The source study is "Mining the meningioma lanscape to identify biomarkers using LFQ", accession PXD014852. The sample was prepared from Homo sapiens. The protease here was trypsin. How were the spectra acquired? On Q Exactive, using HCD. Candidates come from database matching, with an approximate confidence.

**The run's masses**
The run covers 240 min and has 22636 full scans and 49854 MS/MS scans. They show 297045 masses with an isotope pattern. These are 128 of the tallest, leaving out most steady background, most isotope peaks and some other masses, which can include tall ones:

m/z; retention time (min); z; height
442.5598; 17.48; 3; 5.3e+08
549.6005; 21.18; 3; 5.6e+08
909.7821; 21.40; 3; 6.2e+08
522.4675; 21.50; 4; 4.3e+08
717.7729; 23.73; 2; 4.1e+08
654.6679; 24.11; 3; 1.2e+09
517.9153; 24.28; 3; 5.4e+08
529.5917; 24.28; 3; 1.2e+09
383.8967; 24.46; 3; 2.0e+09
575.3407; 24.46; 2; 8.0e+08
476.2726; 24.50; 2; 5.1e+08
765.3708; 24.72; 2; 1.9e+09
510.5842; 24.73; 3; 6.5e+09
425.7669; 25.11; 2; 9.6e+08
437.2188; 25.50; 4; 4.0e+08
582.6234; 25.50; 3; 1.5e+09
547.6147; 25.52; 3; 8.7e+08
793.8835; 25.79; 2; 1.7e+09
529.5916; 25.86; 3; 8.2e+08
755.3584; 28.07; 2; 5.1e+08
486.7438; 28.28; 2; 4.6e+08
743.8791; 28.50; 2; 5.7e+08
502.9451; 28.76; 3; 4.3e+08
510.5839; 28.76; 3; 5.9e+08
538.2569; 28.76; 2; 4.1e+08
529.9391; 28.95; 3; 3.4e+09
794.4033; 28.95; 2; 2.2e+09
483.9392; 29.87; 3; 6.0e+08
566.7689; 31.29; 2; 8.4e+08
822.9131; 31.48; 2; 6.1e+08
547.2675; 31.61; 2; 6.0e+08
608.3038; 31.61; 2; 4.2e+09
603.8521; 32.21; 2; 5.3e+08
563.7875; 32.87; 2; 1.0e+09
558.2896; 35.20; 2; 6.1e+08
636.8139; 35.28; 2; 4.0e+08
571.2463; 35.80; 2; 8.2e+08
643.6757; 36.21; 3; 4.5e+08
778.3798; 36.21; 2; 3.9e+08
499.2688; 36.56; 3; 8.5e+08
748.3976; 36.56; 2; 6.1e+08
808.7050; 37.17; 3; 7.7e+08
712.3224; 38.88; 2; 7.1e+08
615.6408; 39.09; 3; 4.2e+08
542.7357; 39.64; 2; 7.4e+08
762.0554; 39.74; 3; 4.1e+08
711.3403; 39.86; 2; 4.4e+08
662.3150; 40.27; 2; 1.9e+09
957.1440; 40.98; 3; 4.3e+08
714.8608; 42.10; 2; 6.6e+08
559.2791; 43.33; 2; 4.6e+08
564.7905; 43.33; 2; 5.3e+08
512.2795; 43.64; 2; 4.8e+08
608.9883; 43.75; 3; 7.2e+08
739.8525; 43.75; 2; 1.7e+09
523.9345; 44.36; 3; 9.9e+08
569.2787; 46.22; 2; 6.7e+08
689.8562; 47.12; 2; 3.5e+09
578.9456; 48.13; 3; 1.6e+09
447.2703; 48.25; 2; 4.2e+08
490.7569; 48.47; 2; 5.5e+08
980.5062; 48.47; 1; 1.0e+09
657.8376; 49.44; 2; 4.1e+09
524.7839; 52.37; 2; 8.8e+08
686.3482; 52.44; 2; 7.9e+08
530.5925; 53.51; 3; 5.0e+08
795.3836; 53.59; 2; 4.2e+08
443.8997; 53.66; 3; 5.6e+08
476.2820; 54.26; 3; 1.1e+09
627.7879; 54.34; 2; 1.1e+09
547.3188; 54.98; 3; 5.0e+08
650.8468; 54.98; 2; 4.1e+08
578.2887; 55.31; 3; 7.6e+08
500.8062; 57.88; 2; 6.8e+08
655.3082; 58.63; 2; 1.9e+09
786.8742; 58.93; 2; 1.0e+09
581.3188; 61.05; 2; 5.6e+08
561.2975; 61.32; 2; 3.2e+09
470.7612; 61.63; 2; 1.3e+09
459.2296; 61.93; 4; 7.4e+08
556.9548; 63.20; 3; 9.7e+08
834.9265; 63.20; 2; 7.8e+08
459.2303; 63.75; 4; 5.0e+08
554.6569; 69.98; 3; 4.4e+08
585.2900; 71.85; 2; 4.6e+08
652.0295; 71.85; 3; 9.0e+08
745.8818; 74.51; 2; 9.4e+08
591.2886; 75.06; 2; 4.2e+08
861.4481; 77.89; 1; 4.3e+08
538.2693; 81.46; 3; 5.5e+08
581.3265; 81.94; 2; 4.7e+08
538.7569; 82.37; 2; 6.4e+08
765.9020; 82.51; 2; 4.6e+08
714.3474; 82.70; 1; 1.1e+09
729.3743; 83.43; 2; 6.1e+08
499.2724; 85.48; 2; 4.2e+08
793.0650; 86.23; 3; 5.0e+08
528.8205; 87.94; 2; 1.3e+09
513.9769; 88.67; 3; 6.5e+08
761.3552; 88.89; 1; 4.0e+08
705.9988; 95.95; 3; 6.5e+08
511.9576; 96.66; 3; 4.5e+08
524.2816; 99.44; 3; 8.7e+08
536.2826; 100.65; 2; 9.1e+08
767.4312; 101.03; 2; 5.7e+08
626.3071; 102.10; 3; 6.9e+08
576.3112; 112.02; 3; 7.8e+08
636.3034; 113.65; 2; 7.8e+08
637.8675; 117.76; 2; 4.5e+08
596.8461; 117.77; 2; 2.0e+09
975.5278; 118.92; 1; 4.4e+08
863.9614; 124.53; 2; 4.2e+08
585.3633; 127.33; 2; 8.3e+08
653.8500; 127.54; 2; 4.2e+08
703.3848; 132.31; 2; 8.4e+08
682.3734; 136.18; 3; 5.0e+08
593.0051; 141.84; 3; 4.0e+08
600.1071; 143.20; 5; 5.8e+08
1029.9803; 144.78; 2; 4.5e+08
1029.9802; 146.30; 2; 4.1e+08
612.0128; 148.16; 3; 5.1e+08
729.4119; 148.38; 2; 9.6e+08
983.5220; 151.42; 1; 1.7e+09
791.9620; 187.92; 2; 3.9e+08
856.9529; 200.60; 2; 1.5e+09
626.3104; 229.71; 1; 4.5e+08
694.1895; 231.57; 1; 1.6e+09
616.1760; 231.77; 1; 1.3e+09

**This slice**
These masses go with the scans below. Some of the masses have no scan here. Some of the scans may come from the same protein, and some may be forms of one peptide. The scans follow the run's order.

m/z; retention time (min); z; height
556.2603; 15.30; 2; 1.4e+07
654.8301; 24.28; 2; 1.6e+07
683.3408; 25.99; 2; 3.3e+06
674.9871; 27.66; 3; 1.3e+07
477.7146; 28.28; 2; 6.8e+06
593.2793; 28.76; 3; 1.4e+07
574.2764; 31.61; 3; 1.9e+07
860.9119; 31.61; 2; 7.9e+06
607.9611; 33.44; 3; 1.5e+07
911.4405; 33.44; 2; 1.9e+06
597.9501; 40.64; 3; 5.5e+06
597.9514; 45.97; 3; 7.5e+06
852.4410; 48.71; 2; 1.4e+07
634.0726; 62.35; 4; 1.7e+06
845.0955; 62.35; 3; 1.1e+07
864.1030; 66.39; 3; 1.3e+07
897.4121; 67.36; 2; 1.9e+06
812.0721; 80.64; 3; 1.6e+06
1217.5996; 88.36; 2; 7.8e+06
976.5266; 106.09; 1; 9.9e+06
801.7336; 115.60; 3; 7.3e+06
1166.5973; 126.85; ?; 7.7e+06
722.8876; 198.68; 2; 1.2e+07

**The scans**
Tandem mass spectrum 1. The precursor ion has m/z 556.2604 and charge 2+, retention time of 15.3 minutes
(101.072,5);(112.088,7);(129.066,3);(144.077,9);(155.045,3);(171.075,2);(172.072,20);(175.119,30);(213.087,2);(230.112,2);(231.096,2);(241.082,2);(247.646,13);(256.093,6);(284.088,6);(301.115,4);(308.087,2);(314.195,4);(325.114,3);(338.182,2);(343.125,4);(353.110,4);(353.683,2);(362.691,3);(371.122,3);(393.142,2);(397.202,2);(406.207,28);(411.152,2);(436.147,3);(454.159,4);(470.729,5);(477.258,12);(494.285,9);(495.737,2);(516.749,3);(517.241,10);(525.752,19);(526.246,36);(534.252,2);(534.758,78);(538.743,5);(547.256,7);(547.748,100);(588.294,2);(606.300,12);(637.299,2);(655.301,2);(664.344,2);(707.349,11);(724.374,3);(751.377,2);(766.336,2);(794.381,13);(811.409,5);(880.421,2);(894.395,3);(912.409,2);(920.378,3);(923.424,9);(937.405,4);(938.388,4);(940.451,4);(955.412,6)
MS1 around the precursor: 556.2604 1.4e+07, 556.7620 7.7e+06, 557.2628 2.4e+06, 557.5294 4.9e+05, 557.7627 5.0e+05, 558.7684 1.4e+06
Top candidate: [Carbamyl]-QESTEYRR
Posterior probability: 75%
Next best: something else (confidence 25%)
Annotated peaks: precursor-17^2+ = 547.748, y1 = 175.119, y6^2+ = 406.207, b1 = 172.072, y6-17 = 794.381, y4-17 = 606.300, y3-17 = 477.258, y5-17 = 707.349, a1 = 144.077, y7-17 = 923.424, y3 = 494.285, immonium R-17 = 112.088, precursor-18^2+ = 547.256, b2-17 = 284.088, immonium Q = 101.072, y6 = 811.409, y7^2+ = 470.729, b2 = 301.115, y7 = 940.451, y2-17 = 314.195, b7 = 937.405, y5 = 724.374, b3-17 = 371.122, y5^2+ = 362.691, b7-17 = 920.378, y6-18^2+ = 397.202, internal TE-18 = 213.087, internal TE = 231.096, y5-18^2+ = 353.683

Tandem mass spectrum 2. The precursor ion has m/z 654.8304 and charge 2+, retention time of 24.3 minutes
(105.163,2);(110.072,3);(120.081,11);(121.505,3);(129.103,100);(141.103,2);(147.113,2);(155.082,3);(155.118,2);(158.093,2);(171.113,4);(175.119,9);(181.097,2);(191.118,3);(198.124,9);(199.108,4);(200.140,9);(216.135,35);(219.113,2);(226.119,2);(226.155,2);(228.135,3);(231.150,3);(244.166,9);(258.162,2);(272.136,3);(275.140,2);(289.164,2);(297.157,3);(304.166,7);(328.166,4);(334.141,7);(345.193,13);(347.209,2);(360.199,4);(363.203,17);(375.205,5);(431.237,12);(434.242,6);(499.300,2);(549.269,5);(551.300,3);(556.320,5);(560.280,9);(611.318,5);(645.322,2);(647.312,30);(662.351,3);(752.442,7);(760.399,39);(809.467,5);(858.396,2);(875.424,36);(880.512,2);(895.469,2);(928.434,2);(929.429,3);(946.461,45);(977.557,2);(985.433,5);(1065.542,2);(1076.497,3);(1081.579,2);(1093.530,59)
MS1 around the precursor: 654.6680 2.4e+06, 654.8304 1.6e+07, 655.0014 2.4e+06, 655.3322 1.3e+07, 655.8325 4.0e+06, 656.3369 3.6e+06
Top candidate: SKFADLSEAANR
Posterior probability: 99%
Next best: none found
Annotated peaks: y10 = 1093.530, y9 = 946.461, y7 = 760.399, y8 = 875.424, b2 = 216.135, y6 = 647.312, b3 = 363.203, b3-18 = 345.193, y4 = 431.237, immonium F = 120.081, b2-18 = 198.124, y5 = 560.280, y1 = 175.119, internal FAD = 334.141, b4 = 434.242, y11^2+ = 611.318, b5 = 549.269, y3 = 360.199, b2-17 = 199.108, y2-17 = 272.136, y9-17 = 929.429, b6 = 662.351, internal FA-28 = 191.118, y10-17 = 1076.497, b6-17 = 645.322, internal KFA = 347.209, internal FA = 219.113, y8-17 = 858.396, y2 = 289.164, y1-17 = 158.093
Looks chimeric with: SGDRGETGPAGPAGPVGPVGAR (3+, m/z 654.67): y5 = 499.300, y6 = 556.320, y8 = 752.442, y9 = 809.467, y11 = 977.557, b11 = 985.433

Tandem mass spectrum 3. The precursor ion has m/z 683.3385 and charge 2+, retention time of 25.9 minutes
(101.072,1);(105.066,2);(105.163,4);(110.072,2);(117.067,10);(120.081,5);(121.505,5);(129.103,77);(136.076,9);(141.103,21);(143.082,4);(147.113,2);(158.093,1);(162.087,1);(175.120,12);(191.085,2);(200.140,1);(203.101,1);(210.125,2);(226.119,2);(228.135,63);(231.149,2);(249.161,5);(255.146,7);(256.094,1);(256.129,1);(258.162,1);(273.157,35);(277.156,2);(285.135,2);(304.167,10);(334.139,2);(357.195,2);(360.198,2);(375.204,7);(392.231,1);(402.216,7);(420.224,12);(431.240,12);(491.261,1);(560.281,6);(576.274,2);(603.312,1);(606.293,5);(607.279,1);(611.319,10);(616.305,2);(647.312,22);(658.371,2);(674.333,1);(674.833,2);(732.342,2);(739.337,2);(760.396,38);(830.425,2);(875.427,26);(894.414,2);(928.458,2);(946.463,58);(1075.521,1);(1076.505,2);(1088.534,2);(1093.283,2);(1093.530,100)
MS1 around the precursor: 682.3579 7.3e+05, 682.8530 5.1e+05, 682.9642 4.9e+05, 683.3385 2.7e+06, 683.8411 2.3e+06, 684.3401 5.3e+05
Relative to scan 2, this peptide measures about 57.02 Da heavier. Recurring here: that scan's y4, y5, y6, y7, y8, y9, y10 and y11^2+. Moved by the same mass: scan 2's b2 to 273.157, b3 to 420.224, b4 to 491.261, b5 to 606.293.
Top candidate: [Carbamidomethyl]-SKFADLSEAANR
Posterior probability: 80%
Next best: something else (confidence 20%)
Annotated peaks: y10 = 1093.530, y9 = 946.463, y7 = 760.396, b2 = 273.157, y8 = 875.427, y6 = 647.312, y4 = 431.240, b3 = 420.224, y1 = 175.120, a1 = 117.067, y11^2+ = 611.319, b2-18 = 255.146, b3-18 = 402.216, y5 = 560.281, immonium F = 120.081, b5 = 606.293, internal AA = 143.082, y3 = 360.198, precursor-17^2+ = 674.833, internal FAD = 334.139, y10-17 = 1076.505, y9-18 = 928.458, precursor-18^2+ = 674.333, b4 = 491.261, b2-17 = 256.129, a3 = 392.231, y1-17 = 158.093, y10-18 = 1075.521

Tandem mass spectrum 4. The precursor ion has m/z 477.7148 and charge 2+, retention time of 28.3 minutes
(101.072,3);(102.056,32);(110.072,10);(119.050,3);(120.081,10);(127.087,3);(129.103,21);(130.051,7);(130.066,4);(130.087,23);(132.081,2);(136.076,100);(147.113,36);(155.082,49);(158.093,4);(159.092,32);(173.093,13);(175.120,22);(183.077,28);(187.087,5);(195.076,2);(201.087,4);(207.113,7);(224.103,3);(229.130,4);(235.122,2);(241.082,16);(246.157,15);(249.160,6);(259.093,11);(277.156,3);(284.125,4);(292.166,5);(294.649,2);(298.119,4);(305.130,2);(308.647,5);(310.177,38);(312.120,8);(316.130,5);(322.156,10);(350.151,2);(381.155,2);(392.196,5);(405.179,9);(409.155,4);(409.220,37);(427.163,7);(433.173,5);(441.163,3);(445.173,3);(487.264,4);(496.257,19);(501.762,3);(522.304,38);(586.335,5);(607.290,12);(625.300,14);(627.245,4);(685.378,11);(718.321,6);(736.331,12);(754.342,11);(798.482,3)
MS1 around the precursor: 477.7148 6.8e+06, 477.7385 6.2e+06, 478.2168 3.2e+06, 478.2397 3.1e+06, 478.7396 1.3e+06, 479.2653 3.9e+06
Top candidate: EAEEWYK
Posterior probability: 99%
Next best: none found
Annotated peaks: immonium Y = 136.076, y2 = 310.177, y1 = 147.113, immonium W = 159.092, a1 = 102.056, b2-18 = 183.077, y1-17 = 130.087, y1-18 = 129.103, y3 = 496.257, internal EE-18 = 241.082, y4 = 625.300, a2 = 173.093, y5-18 = 736.331, y4-18 = 607.290, y5 = 754.342, internal EE = 259.093, internal WY-28 = 322.156, b3-18 = 312.120, internal EEW-18 = 427.163, internal EW = 316.130, y2-18 = 292.166, b2 = 201.087, internal EW-18 = 298.119, b5-18 = 627.245, internal EEW = 445.173, b4-18 = 441.163, internal WY = 350.151

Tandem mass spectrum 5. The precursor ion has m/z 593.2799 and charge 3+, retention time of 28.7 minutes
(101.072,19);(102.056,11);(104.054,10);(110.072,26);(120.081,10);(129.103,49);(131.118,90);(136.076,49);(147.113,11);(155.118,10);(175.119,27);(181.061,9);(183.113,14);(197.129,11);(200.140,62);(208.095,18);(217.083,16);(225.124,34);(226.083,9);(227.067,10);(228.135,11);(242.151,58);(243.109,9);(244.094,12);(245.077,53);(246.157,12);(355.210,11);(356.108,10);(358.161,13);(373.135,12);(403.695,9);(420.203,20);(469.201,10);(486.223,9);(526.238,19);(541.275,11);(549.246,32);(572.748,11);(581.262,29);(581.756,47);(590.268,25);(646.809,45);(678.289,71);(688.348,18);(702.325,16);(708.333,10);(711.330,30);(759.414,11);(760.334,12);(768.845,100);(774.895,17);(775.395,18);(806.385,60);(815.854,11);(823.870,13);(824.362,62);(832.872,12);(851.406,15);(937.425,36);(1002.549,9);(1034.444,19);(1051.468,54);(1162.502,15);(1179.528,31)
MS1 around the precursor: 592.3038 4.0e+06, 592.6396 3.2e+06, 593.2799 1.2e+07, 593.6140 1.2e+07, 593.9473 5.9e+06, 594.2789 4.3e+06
Top candidate: unassigned

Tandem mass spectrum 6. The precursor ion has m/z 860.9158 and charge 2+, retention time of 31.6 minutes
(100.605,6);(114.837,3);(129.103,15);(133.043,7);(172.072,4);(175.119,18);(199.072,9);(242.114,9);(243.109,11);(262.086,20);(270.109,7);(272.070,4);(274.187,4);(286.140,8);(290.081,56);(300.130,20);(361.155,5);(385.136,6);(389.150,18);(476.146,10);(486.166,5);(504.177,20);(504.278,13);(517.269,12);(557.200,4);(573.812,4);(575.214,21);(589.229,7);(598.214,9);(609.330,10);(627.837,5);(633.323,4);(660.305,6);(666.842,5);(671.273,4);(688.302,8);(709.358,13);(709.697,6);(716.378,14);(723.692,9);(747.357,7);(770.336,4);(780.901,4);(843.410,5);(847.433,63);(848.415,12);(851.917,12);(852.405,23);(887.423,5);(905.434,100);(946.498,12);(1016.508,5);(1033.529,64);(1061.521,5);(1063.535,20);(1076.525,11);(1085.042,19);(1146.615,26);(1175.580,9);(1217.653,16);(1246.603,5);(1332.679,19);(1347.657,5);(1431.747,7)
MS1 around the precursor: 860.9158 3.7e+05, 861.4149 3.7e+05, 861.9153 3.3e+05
Top candidate: C[Carbamidomethyl]EVDALKGTNESLER
Posterior probability: 99%
Next best: none found
Annotated peaks: y8 = 905.434, y9 = 1033.529, b2 = 290.081, y10 = 1146.615, precursor-17^2+ = 852.405, b5 = 575.214, a2 = 262.086, b4 = 504.177, y12 = 1332.679, b3 = 389.150, y1 = 175.119, y11 = 1217.653, y13^2+ = 716.378, y4 = 504.278, y7 = 848.415, y9^2+ = 517.269, precursor-18^2+ = 851.917, y11^2+ = 609.330, internal VDA = 286.140, b6 = 688.302, y13 = 1431.747, a1 = 133.043, a6 = 660.305, y12^2+ = 666.842, a3 = 361.155, y9-17 = 1016.508, y8-18 = 887.423, b4-18 = 486.166, b2-18 = 272.070, y5 = 633.323, y10^2+ = 573.812, y14^2+ = 780.901, b5-18 = 557.200

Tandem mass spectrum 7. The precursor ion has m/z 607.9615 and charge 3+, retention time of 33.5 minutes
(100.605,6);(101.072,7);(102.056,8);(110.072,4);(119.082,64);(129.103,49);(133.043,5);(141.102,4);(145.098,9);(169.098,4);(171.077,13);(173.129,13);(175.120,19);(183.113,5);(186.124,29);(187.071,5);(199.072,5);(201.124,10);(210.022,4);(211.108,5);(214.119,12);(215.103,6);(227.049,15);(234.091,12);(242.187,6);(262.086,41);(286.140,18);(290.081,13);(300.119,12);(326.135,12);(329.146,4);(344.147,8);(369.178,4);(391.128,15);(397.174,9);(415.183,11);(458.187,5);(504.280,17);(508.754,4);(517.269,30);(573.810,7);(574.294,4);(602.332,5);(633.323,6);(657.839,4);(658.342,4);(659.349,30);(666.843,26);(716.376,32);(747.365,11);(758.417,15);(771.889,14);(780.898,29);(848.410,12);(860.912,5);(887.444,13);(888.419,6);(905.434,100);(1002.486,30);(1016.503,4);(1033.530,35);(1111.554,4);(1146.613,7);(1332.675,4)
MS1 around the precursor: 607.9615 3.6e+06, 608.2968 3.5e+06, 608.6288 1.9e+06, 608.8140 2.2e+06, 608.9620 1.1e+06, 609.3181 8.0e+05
Compared with scan 6, the neutral mass is about 101.05 Da heavier. The peaks in common include that scan's y9, y9^2+, y10, y10^2+, y12, y12^2+, y13^2+ and y14^2+. Shifted by that mass: scan 6's b2 to 391.128 (b3 here).
Top candidate: TC[Carbamidomethyl]EVDALKGTNESLER
Posterior probability: 99%
Next best: none found
Annotated peaks: y8 = 905.434, b2 = 262.086, y9 = 1033.530, y13^2+ = 716.376, y9^2+ = 517.269, internal KG = 186.124, y14^2+ = 780.898, y12^2+ = 666.843, y1 = 175.120, internal VDA = 286.140, y4 = 504.280, b3 = 391.128, y14-18^2+ = 771.889, internal C[Carbamidomethyl]E = 290.081, internal SL-28 = 173.129, a2 = 234.091, internal EVD-18 = 326.135, y7 = 848.410, y6 = 747.365, internal EVDA = 415.183, internal SL = 201.124, internal EVD = 344.147, immonium E = 102.056, y10^2+ = 573.810, y10 = 1146.613, y5 = 633.323, internal VD = 215.103, internal LK = 242.187, immonium C(cam) = 133.043, y15^2+ = 860.912, internal DA = 187.071, internal SL-18 = 183.113, y12-18^2+ 13C = 658.342, y9-17 = 1016.503, y9-17^2+ = 508.754, y12-18^2+ = 657.839, y12 = 1332.675

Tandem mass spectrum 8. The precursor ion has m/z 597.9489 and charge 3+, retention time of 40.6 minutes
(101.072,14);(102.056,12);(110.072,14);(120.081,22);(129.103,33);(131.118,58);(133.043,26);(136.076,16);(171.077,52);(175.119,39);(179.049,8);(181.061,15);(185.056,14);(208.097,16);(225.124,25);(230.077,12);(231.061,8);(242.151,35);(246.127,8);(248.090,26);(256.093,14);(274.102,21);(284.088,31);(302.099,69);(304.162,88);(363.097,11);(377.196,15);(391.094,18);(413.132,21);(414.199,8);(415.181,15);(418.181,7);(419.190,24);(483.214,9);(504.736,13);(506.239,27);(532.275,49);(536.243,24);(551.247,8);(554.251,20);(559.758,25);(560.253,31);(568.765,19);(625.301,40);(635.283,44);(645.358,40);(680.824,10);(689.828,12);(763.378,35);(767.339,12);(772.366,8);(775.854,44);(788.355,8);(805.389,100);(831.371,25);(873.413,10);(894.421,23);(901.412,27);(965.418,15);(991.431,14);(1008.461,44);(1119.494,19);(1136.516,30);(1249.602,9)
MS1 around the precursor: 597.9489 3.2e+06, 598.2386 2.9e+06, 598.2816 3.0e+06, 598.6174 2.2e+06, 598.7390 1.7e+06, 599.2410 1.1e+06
Top candidate: LQD[Carbamidomethyl]EIQNMKEEMAR
Posterior probability: 90%
Next best: none found
Annotated peaks: y5 = 635.283, y12^2+ = 775.854, y8 = 1008.461, y10^2+ = 625.301, y1 = 175.119, b2 = 242.151, y6 = 763.378, y9-17^2+ = 560.253, y9 = 1136.516, y4 = 506.239, b2-17 = 225.124, y13-17^2+ = 831.371, y9-18^2+ = 559.758, y7 = 894.421, y9-17 = 1119.494, y9^2+ = 568.765, y3 = 377.196, internal D[Carbamidomethyl]EI = 415.181, immonium Q = 101.072, y8-17 = 991.431, y8^2+ = 504.736, y12-17^2+ = 767.339, immonium E = 102.056, y11^2+ = 689.828, y11-18^2+ = 680.824, y10 = 1249.602, b3 = 414.199

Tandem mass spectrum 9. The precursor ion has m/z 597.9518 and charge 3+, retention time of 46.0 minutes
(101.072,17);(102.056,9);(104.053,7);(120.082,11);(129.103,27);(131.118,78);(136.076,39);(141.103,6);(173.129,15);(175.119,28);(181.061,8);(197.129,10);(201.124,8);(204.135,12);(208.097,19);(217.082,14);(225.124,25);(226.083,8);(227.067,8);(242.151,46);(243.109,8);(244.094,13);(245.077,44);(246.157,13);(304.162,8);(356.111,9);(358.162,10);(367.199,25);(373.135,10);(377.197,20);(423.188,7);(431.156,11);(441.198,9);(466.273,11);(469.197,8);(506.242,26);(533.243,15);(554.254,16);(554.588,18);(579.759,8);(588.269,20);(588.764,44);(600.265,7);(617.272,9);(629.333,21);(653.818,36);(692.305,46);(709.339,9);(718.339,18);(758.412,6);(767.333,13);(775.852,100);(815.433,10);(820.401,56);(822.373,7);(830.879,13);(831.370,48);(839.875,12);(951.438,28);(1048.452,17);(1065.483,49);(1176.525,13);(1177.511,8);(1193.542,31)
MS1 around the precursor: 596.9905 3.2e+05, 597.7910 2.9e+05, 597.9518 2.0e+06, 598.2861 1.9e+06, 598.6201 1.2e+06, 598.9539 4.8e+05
Same precursor as scan 8, but 5 min later. A modification may sit on another residue here, which would move the fragments between the two sites. The peaks in common include scan 8's b2, y1, y3, y4 and y12^2+.
Top candidate: LQDEIQNMKE[Carbamidomethyl]EMAR
Posterior probability: 85%
Next best: something else (confidence 15%)
Annotated peaks: y12^2+ = 775.852, y6 = 820.401, y8 = 1065.483, y13-17^2+ = 831.370, y5 = 692.305, b2 = 242.151, y9-17^2+ = 588.764, internal DE = 245.077, y10^2+ = 653.818, y9 = 1193.542, y1 = 175.119, y7 = 951.438, y4 = 506.242, b2-17 = 225.124, y3 = 377.197, y9-18^2+ = 588.269, y11^2+ = 718.339, immonium Q = 101.072, y8-17 = 1048.452, y8^2+ = 533.243, internal DE-28 = 217.082, y13-18^2+ = 830.879, y2 = 246.157, internal QD = 244.094, y9-17 = 1176.525, y12-17^2+ = 767.333, y13^2+ = 839.875, internal DEI = 358.162, internal QDE = 373.135, immonium E = 102.056, b4-17 = 469.197, internal QN = 243.109, internal DE-18 = 227.067, immonium M = 104.053

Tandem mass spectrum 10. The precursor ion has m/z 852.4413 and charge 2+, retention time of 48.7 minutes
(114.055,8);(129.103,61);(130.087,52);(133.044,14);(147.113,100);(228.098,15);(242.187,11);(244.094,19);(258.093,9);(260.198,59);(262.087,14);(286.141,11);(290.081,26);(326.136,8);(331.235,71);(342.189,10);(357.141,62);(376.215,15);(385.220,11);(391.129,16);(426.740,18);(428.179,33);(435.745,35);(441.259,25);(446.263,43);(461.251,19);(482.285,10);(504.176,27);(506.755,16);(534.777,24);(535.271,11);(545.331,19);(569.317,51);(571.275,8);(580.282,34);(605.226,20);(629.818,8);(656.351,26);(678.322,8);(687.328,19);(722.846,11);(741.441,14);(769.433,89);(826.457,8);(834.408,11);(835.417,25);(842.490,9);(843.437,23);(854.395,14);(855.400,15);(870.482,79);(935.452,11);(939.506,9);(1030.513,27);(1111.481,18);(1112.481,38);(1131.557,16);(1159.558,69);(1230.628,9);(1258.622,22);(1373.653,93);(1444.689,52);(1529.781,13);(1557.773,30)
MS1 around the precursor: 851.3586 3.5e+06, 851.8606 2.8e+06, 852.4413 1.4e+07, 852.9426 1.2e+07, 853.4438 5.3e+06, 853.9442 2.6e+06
Top candidate: [Carbamidomethyl]-RQVQSLTC[Carbamidomethyl]EVDALK
Posterior probability: 45%
Next best: something else (confidence 55%)
Annotated peaks: y1 = 147.113, b11 = 1373.653, b6 = 769.433, b7 = 870.482, y3 = 331.235, b9 = 1159.558, y1-18 = 129.103, y2 = 260.198, y1-17 = 130.087, b12 = 1444.689, b4 = 569.317, y4 = 446.263, b7^2+ = 435.745, b9^2+ = 580.282, b13 = 1557.773, internal C[Carbamidomethyl]EVD = 504.176, b8 = 1030.513, internal C[Carbamidomethyl]E = 290.081, b5 = 656.351, b3 = 441.259, precursor-18^2+ = 843.437, b10 = 1258.622, y5 = 545.331, b11^2+ = 687.328, b7-18^2+ = 426.740, b8-18^2+ = 506.755, a9 = 1131.557, internal TC[Carbamidomethyl]E = 391.129, a6 = 741.441, internal TC[Carbamidomethyl] = 262.087, immonium C(cam) = 133.044, a13 = 1529.781, y7 = 834.408, y2-18 = 242.187, internal VDA = 286.141, b12^2+ = 722.846, y8 = 935.452, b2 = 342.189, a10 = 1230.628, a7 = 842.490, b9-18^2+ = 571.275, b11-18^2+ = 678.322, b10^2+ = 629.818

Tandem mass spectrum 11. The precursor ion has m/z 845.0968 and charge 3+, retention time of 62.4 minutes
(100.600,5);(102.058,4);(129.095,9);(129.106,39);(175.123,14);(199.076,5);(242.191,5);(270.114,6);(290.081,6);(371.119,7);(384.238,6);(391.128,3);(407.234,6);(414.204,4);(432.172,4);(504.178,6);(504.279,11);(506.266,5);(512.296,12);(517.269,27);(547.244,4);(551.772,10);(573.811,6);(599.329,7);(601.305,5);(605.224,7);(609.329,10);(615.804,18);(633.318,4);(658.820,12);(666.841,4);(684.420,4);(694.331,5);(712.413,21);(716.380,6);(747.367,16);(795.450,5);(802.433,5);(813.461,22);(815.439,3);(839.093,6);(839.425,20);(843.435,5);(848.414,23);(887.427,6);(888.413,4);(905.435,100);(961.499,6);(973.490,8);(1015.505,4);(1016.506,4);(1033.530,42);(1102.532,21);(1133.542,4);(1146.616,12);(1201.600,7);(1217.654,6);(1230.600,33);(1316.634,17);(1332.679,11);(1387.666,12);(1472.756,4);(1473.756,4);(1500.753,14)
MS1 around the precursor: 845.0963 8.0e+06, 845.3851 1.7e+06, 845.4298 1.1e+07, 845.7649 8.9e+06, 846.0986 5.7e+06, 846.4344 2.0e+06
Relative to scan 7, the neutral mass is about 711.41 Da heavier. The peaks in common include that scan's y8, y9, y9^2+, y10, y10^2+, y12, y12^2+ and y13^2+. Moved by the same mass: scan 7's b2 to 973.490 (b8 here), b3 to 1102.532 (b9 here).
Top candidate: RQVQSLTC[Carbamidomethyl]EVDALKGTNESLER
Posterior probability: 99%
Next best: none found
Annotated peaks: y8 = 905.435, y9 = 1033.530, y9^2+ = 517.269, y7 = 848.414, b7 = 813.461, b6 = 712.413, b9 = 1102.532, precursor-17^3+ = 839.425, b11 = 1316.634, y6 = 747.367, b13 = 1500.753, y10 = 1146.616, b4 = 512.296, b12 = 1387.666, b11^2+ = 658.820, y12 = 1332.679, y4 = 504.279, y11^2+ = 609.329, b9^2+ = 551.772, b8 = 973.490, b5 = 599.329, b10 = 1201.600, precursor-18^3+ = 839.093, y10^2+ = 573.811, internal C[Carbamidomethyl]E = 290.081, y8-18 = 887.427, internal C[Carbamidomethyl]EVD = 504.178, b3 = 384.238, b7^2+ = 407.234, y13^2+ = 716.380, y11 = 1217.654, b10^2+ = 601.305, b7-18 = 795.450, b15^2+ = 843.435, b12^2+ = 694.331, y12^2+ = 666.841, y9-17 = 1016.506, y8-17 = 888.413, y5 = 633.318, a6 = 684.420, a13 13C = 1473.756, a13 = 1472.756, b18^2+ = 1015.505, internal TNES = 432.172, internal TC[Carbamidomethyl]E = 391.128

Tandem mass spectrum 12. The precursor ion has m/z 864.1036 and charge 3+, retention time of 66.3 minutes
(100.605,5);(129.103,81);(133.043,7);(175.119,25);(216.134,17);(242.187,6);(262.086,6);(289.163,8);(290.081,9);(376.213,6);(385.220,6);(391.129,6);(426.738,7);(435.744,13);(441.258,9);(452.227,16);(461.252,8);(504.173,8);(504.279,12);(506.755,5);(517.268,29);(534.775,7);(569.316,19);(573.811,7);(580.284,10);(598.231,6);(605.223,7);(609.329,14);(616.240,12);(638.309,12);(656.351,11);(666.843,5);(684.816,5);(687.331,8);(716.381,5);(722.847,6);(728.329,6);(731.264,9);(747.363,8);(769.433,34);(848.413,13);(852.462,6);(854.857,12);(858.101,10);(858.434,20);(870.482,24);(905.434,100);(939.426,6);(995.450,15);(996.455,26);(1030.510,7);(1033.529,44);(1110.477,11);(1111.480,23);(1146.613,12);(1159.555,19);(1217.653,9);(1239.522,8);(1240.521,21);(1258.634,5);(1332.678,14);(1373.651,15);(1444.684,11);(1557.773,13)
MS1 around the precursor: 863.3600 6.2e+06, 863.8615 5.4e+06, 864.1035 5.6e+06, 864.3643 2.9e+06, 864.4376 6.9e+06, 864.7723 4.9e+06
Against scan 11, this peptide measures about 57.02 Da heavier. The peaks in common include scan 11's y9^2+, y10, y10^2+, y11, y11^2+, y12, y12^2+ and y13^2+. Shifted by that mass: that scan's b3 to 441.258, b4 to 569.316, b5 to 656.351, b6 to 769.433, b7 to 870.482.
Top candidate: [Carbamidomethyl]-RQVQSLTC[Carbamidomethyl]EVDALKGTNESLER
Posterior probability: 55%
Next best: something else (confidence 45%)
Annotated peaks: y8 = 905.434, y9 = 1033.529, b6 = 769.433, y9^2+ = 517.268, y1 = 175.119, b7 = 870.482, precursor-17^3+ = 858.434, b9 = 1159.555, b4 = 569.316, b11 = 1373.651, y11^2+ = 609.329, y12 = 1332.678, y7 = 848.413, b7^2+ = 435.744, b13 = 1557.773, y10 = 1146.613, y4 = 504.279, b5 = 656.351, b12 = 1444.684, b9^2+ = 580.284, precursor-18^3+ = 858.101, internal C[Carbamidomethyl]E = 290.081, b3 = 441.258, y11 = 1217.653, internal C[Carbamidomethyl]EVD = 504.173, b11^2+ = 687.331, y6 = 747.363, b7-18^2+ = 426.738, immonium C(cam) = 133.043, b8 = 1030.510, y10^2+ = 573.811, internal TC[Carbamidomethyl]E = 391.129, b6-18^2+ = 376.213, b6^2+ = 385.220, internal TC[Carbamidomethyl] = 262.086, b12^2+ = 722.847, internal LK = 242.187, y12^2+ = 666.843, y13^2+ = 716.381, b8-18^2+ = 506.755, b10 = 1258.634

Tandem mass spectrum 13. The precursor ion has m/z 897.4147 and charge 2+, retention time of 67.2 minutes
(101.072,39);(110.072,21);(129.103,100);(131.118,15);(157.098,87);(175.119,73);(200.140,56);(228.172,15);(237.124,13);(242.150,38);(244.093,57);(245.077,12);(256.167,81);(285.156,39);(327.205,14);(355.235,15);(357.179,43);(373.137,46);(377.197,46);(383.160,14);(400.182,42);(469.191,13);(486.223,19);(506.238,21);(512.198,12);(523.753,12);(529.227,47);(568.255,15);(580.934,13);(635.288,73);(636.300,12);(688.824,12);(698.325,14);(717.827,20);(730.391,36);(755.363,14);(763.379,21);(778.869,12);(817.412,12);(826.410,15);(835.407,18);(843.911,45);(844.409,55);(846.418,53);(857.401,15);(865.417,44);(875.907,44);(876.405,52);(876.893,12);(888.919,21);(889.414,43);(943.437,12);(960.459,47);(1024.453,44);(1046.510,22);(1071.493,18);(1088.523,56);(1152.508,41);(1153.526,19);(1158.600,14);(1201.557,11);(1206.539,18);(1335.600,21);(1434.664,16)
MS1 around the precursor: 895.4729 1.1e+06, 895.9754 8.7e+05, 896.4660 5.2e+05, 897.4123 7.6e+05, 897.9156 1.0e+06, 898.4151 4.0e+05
Relative to scan 9, the neutral mass is about 1.98 Da heavier. The peaks in common include scan 9's y1, y3 and y4.
Top candidate: [Carbamyl]-LQDEIQNM[Oxidation]KEEMAR
Posterior probability: 90%
Next best: none found
Annotated peaks: a1 = 129.103, b1 = 157.098, y5 = 635.288, y1 = 175.119, y9-64 = 1088.523, y7-64 = 846.418, y8-64 = 960.459, b4 = 529.227, y3 = 377.197, internal QDE = 373.137, precursor-64^2+ = 865.417, y8 = 1024.453, b3 = 400.182, y9 = 1152.508, b2 = 285.156, immonium Q = 101.072, y6 = 763.379, y4 = 506.238, internal QDEI = 486.223, y9-17^2+ = 568.255, b3-17 = 383.160, b4-17 = 512.198, y11-18^2+ = 688.824

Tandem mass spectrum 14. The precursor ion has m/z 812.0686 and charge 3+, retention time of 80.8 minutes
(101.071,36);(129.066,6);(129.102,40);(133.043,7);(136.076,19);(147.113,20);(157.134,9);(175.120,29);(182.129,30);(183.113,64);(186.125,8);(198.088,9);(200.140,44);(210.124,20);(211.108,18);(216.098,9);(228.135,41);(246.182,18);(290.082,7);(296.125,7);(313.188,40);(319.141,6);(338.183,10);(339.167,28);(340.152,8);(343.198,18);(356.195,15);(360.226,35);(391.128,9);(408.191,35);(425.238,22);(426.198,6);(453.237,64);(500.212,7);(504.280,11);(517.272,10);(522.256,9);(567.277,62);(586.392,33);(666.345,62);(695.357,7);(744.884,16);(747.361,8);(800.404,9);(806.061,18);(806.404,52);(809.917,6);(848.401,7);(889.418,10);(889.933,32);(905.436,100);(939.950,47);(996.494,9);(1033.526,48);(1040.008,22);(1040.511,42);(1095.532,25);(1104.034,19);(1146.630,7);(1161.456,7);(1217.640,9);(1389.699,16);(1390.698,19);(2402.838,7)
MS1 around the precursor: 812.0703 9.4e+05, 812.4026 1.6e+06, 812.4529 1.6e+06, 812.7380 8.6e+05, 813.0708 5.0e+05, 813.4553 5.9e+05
Against scan 11, the neutral mass is about 99.08 Da lighter. Shared peaks include that scan's y4, y6, y7, y8, y9, y9^2+, y10 and y11.
Top candidate: QVQSLTC[Carbamidomethyl]EVD[Carbamidomethyl]ALKGTNESLER
Posterior probability: 90%
Next best: none found
Annotated peaks: y8 = 905.436, precursor-17^3+ = 806.404, y9 = 1033.526, y16^2+ = 939.950, a2 = 200.140, y18^2+ 13C = 1040.511, b2 = 228.135, a1 = 101.071, y1 = 175.120, b3-17 = 339.167, y19-17^2+ = 1095.532, y18^2+ = 1040.008, b2-18 = 210.124, y12 13C = 1390.698, y19^2+ = 1104.034, b2-17 = 211.108, precursor-18^3+ = 806.061, y13^2+ = 744.884, y12 = 1389.699, b3 = 356.195, y4 = 504.280, y15^2+ = 889.418, b3-18 = 338.183, y9^2+ = 517.272, internal QS = 216.098, y14-18^2+ = 800.404, internal QS-18 = 198.088, y17^2+ = 996.494, internal TC[Carbamidomethyl]E = 391.128, y11 = 1217.640, y6 = 747.361, internal KG = 186.125, y7 = 848.401, y10 = 1146.630, immonium C(cam) = 133.043, y12^2+ = 695.357, internal C[Carbamidomethyl]E = 290.082, b4-17 = 426.198

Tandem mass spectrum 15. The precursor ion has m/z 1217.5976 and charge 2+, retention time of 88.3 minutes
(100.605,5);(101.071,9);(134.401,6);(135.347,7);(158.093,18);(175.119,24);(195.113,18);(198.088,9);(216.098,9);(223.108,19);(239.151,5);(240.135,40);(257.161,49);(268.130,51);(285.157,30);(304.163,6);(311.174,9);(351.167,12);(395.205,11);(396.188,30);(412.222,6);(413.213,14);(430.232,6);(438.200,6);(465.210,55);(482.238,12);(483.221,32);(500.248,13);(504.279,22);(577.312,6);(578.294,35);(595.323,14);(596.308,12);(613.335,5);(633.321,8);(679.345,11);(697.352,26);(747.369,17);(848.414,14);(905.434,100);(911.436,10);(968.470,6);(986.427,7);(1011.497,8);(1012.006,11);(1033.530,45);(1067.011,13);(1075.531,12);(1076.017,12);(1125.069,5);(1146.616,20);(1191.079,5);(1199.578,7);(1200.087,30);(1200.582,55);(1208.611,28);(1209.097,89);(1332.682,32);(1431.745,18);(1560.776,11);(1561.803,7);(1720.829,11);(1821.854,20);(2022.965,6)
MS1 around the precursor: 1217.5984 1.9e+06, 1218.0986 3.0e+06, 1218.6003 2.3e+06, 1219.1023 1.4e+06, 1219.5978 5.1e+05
Same neutral mass as scan 14, in a different charge state, but 7 min later. A modification may sit on another residue here, which would move the fragments between the two sites. Shared peaks include that scan's y1, y4, y6, y7, y8, y9 and y10.
Top candidate: [Carbamidomethyl]-QVQSLTC[Carbamidomethyl]EVDALKGTNESLER
Posterior probability: 55%
Next best: something else (confidence 45%)
Annotated peaks: y8 = 905.434, precursor-17^2+ = 1209.097, b2-17 = 268.130, a2 = 257.161, y9 = 1033.530, b4-17 = 483.221, y12 = 1332.682, b2 = 285.157, b3-17 = 396.188, precursor-18^2+ = 1208.611, b6-17 = 697.352, y1 = 175.119, y4 = 504.279, y10 = 1146.616, y16 = 1821.854, y13 = 1431.745, a1 = 158.093, y6 = 747.369, y7 = 848.414, b5-18 = 595.323, b3 = 413.213, y19-17^2+ = 1067.011, b4 = 500.248, b5-17 = 596.308, b4-18 = 482.238, y19^2+ = 1075.531, b3-18 = 395.205, y14 = 1560.776, y18^2+ 13C = 1012.006, y15 = 1720.829, y16^2+ = 911.436, internal QS = 216.098, immonium Q = 101.071, internal QS-18 = 198.088, y5 = 633.321, y18^2+ = 1011.497, b8-17 = 986.427, y2 = 304.163, internal QSLT = 430.232, y20^2+ = 1125.069, b5 = 613.335

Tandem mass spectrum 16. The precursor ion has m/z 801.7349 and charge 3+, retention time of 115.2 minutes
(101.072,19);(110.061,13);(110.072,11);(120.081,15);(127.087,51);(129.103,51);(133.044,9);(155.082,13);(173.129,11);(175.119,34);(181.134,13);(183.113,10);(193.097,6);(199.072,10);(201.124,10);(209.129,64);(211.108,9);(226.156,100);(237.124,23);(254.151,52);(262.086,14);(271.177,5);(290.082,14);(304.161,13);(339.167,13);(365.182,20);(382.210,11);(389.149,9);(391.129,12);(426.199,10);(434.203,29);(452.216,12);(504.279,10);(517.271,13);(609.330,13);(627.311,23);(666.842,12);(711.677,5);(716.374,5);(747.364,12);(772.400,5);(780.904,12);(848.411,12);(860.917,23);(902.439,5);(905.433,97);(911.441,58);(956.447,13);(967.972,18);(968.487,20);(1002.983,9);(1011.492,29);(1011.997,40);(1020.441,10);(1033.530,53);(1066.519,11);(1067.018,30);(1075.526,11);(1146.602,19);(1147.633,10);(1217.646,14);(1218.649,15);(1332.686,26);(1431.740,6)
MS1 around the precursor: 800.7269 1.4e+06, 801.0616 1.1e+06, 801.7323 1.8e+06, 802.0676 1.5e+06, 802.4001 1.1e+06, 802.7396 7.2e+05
Compared with scan 14, the neutral mass is about 31.00 Da lighter. Shared peaks include that scan's y1, y4, y6, y7, y8, y9, y9^2+ and y11.
Top candidate: [Delta:H(2)C(2)]-QVQSLTC[Carbamidomethyl]EVDALKGTNESLER
Posterior probability: 80%
Next best: something else (confidence 20%)
Annotated peaks: a2 = 226.156, y8 = 905.433, y3^2+ = 209.129, y16^2+ = 911.441, y9 = 1033.530, b2 = 254.151, a1 = 127.087, y18^2+ 13C = 1011.997, y1 = 175.119, y19-17^2+ = 1067.018, y18^2+ = 1011.492, y12 = 1332.686, y15^2+ = 860.917, b2-17 = 237.124, b3-17 = 365.182, y10 = 1146.602, immonium Q = 101.072, y17^2+ = 967.972, y11 13C = 1218.649, y11 = 1217.646, internal TC[Carbamidomethyl] = 262.086, internal C[Carbamidomethyl]E = 290.082, y2 = 304.161, y11^2+ = 609.330, y9^2+ = 517.271, b1 = 155.082, y6 = 747.364, y14^2+ = 780.904, y12^2+ = 666.842, y7 = 848.411, internal TC[Carbamidomethyl]E = 391.129, b4-17 = 452.216, b3 = 382.210, y19-18^2+ = 1066.519, y19^2+ = 1075.526, internal SL-28 = 173.129, internal SL-18 = 183.113, internal SL = 201.124, y4 = 504.279, y18-17^2+ = 1002.983, immonium C(cam) = 133.044, internal C[Carbamidomethyl]EV = 389.149, y13 = 1431.740, y13^2+ = 716.374, y16-18^2+ = 902.439

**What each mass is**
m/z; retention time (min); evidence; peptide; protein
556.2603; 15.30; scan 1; [Carbamyl]-QESTEYRR (uncertain); VIM, if the peptide is right
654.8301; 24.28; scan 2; SKFADLSEAANR; VIM
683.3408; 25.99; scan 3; [Carbamidomethyl]-SKFADLSEAANR (uncertain); VIM, if the peptide is right
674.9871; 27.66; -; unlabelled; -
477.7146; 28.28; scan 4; EAEEWYK; VIM (or a close relative)
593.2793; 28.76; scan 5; unlabelled; -
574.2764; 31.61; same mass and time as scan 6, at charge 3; C[Carbamidomethyl]EVDALKGTNESLER; VIM
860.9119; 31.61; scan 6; C[Carbamidomethyl]EVDALKGTNESLER; VIM
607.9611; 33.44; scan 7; TC[Carbamidomethyl]EVDALKGTNESLER; VIM
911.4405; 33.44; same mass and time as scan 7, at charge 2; TC[Carbamidomethyl]EVDALKGTNESLER; VIM
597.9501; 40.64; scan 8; LQD[Carbamidomethyl]EIQNMKEEMAR; VIM
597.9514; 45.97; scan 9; LQDEIQNMKE[Carbamidomethyl]EMAR; VIM
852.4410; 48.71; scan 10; [Carbamidomethyl]-RQVQSLTC[Carbamidomethyl]EVDALK (only a guess); VIM, if the peptide is right
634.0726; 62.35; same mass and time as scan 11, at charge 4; RQVQSLTC[Carbamidomethyl]EVDALKGTNESLER; VIM
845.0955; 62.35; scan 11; RQVQSLTC[Carbamidomethyl]EVDALKGTNESLER; VIM
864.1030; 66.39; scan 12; [Carbamidomethyl]-RQVQSLTC[Carbamidomethyl]EVDALKGTNESLER (uncertain); VIM, if the peptide is right
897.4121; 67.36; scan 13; [Carbamyl]-LQDEIQNM[Oxidation]KEEMAR; VIM
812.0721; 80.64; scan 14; QVQSLTC[Carbamidomethyl]EVD[Carbamidomethyl]ALKGTNESLER; VIM
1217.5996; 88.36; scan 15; [Carbamidomethyl]-QVQSLTC[Carbamidomethyl]EVDALKGTNESLER (uncertain); VIM, if the peptide is right
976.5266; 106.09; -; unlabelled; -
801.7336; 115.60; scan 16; [Delta:H(2)C(2)]-QVQSLTC[Carbamidomethyl]EVDALKGTNESLER (uncertain); VIM, if the peptide is right
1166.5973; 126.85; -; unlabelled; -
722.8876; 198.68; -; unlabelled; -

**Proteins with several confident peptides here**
- Scans 2, 4, 6, 7, 8, 9, 11, 13 and 14: 7 peptides of Vimentin (VIM, P08670). These scans cover residues 286-304, 321-342 and 365-378 of its 466 residues. 1 of the peptides could also come from a close relative. Scans 1, 3, 10, 12, 15 and 16 may belong here too.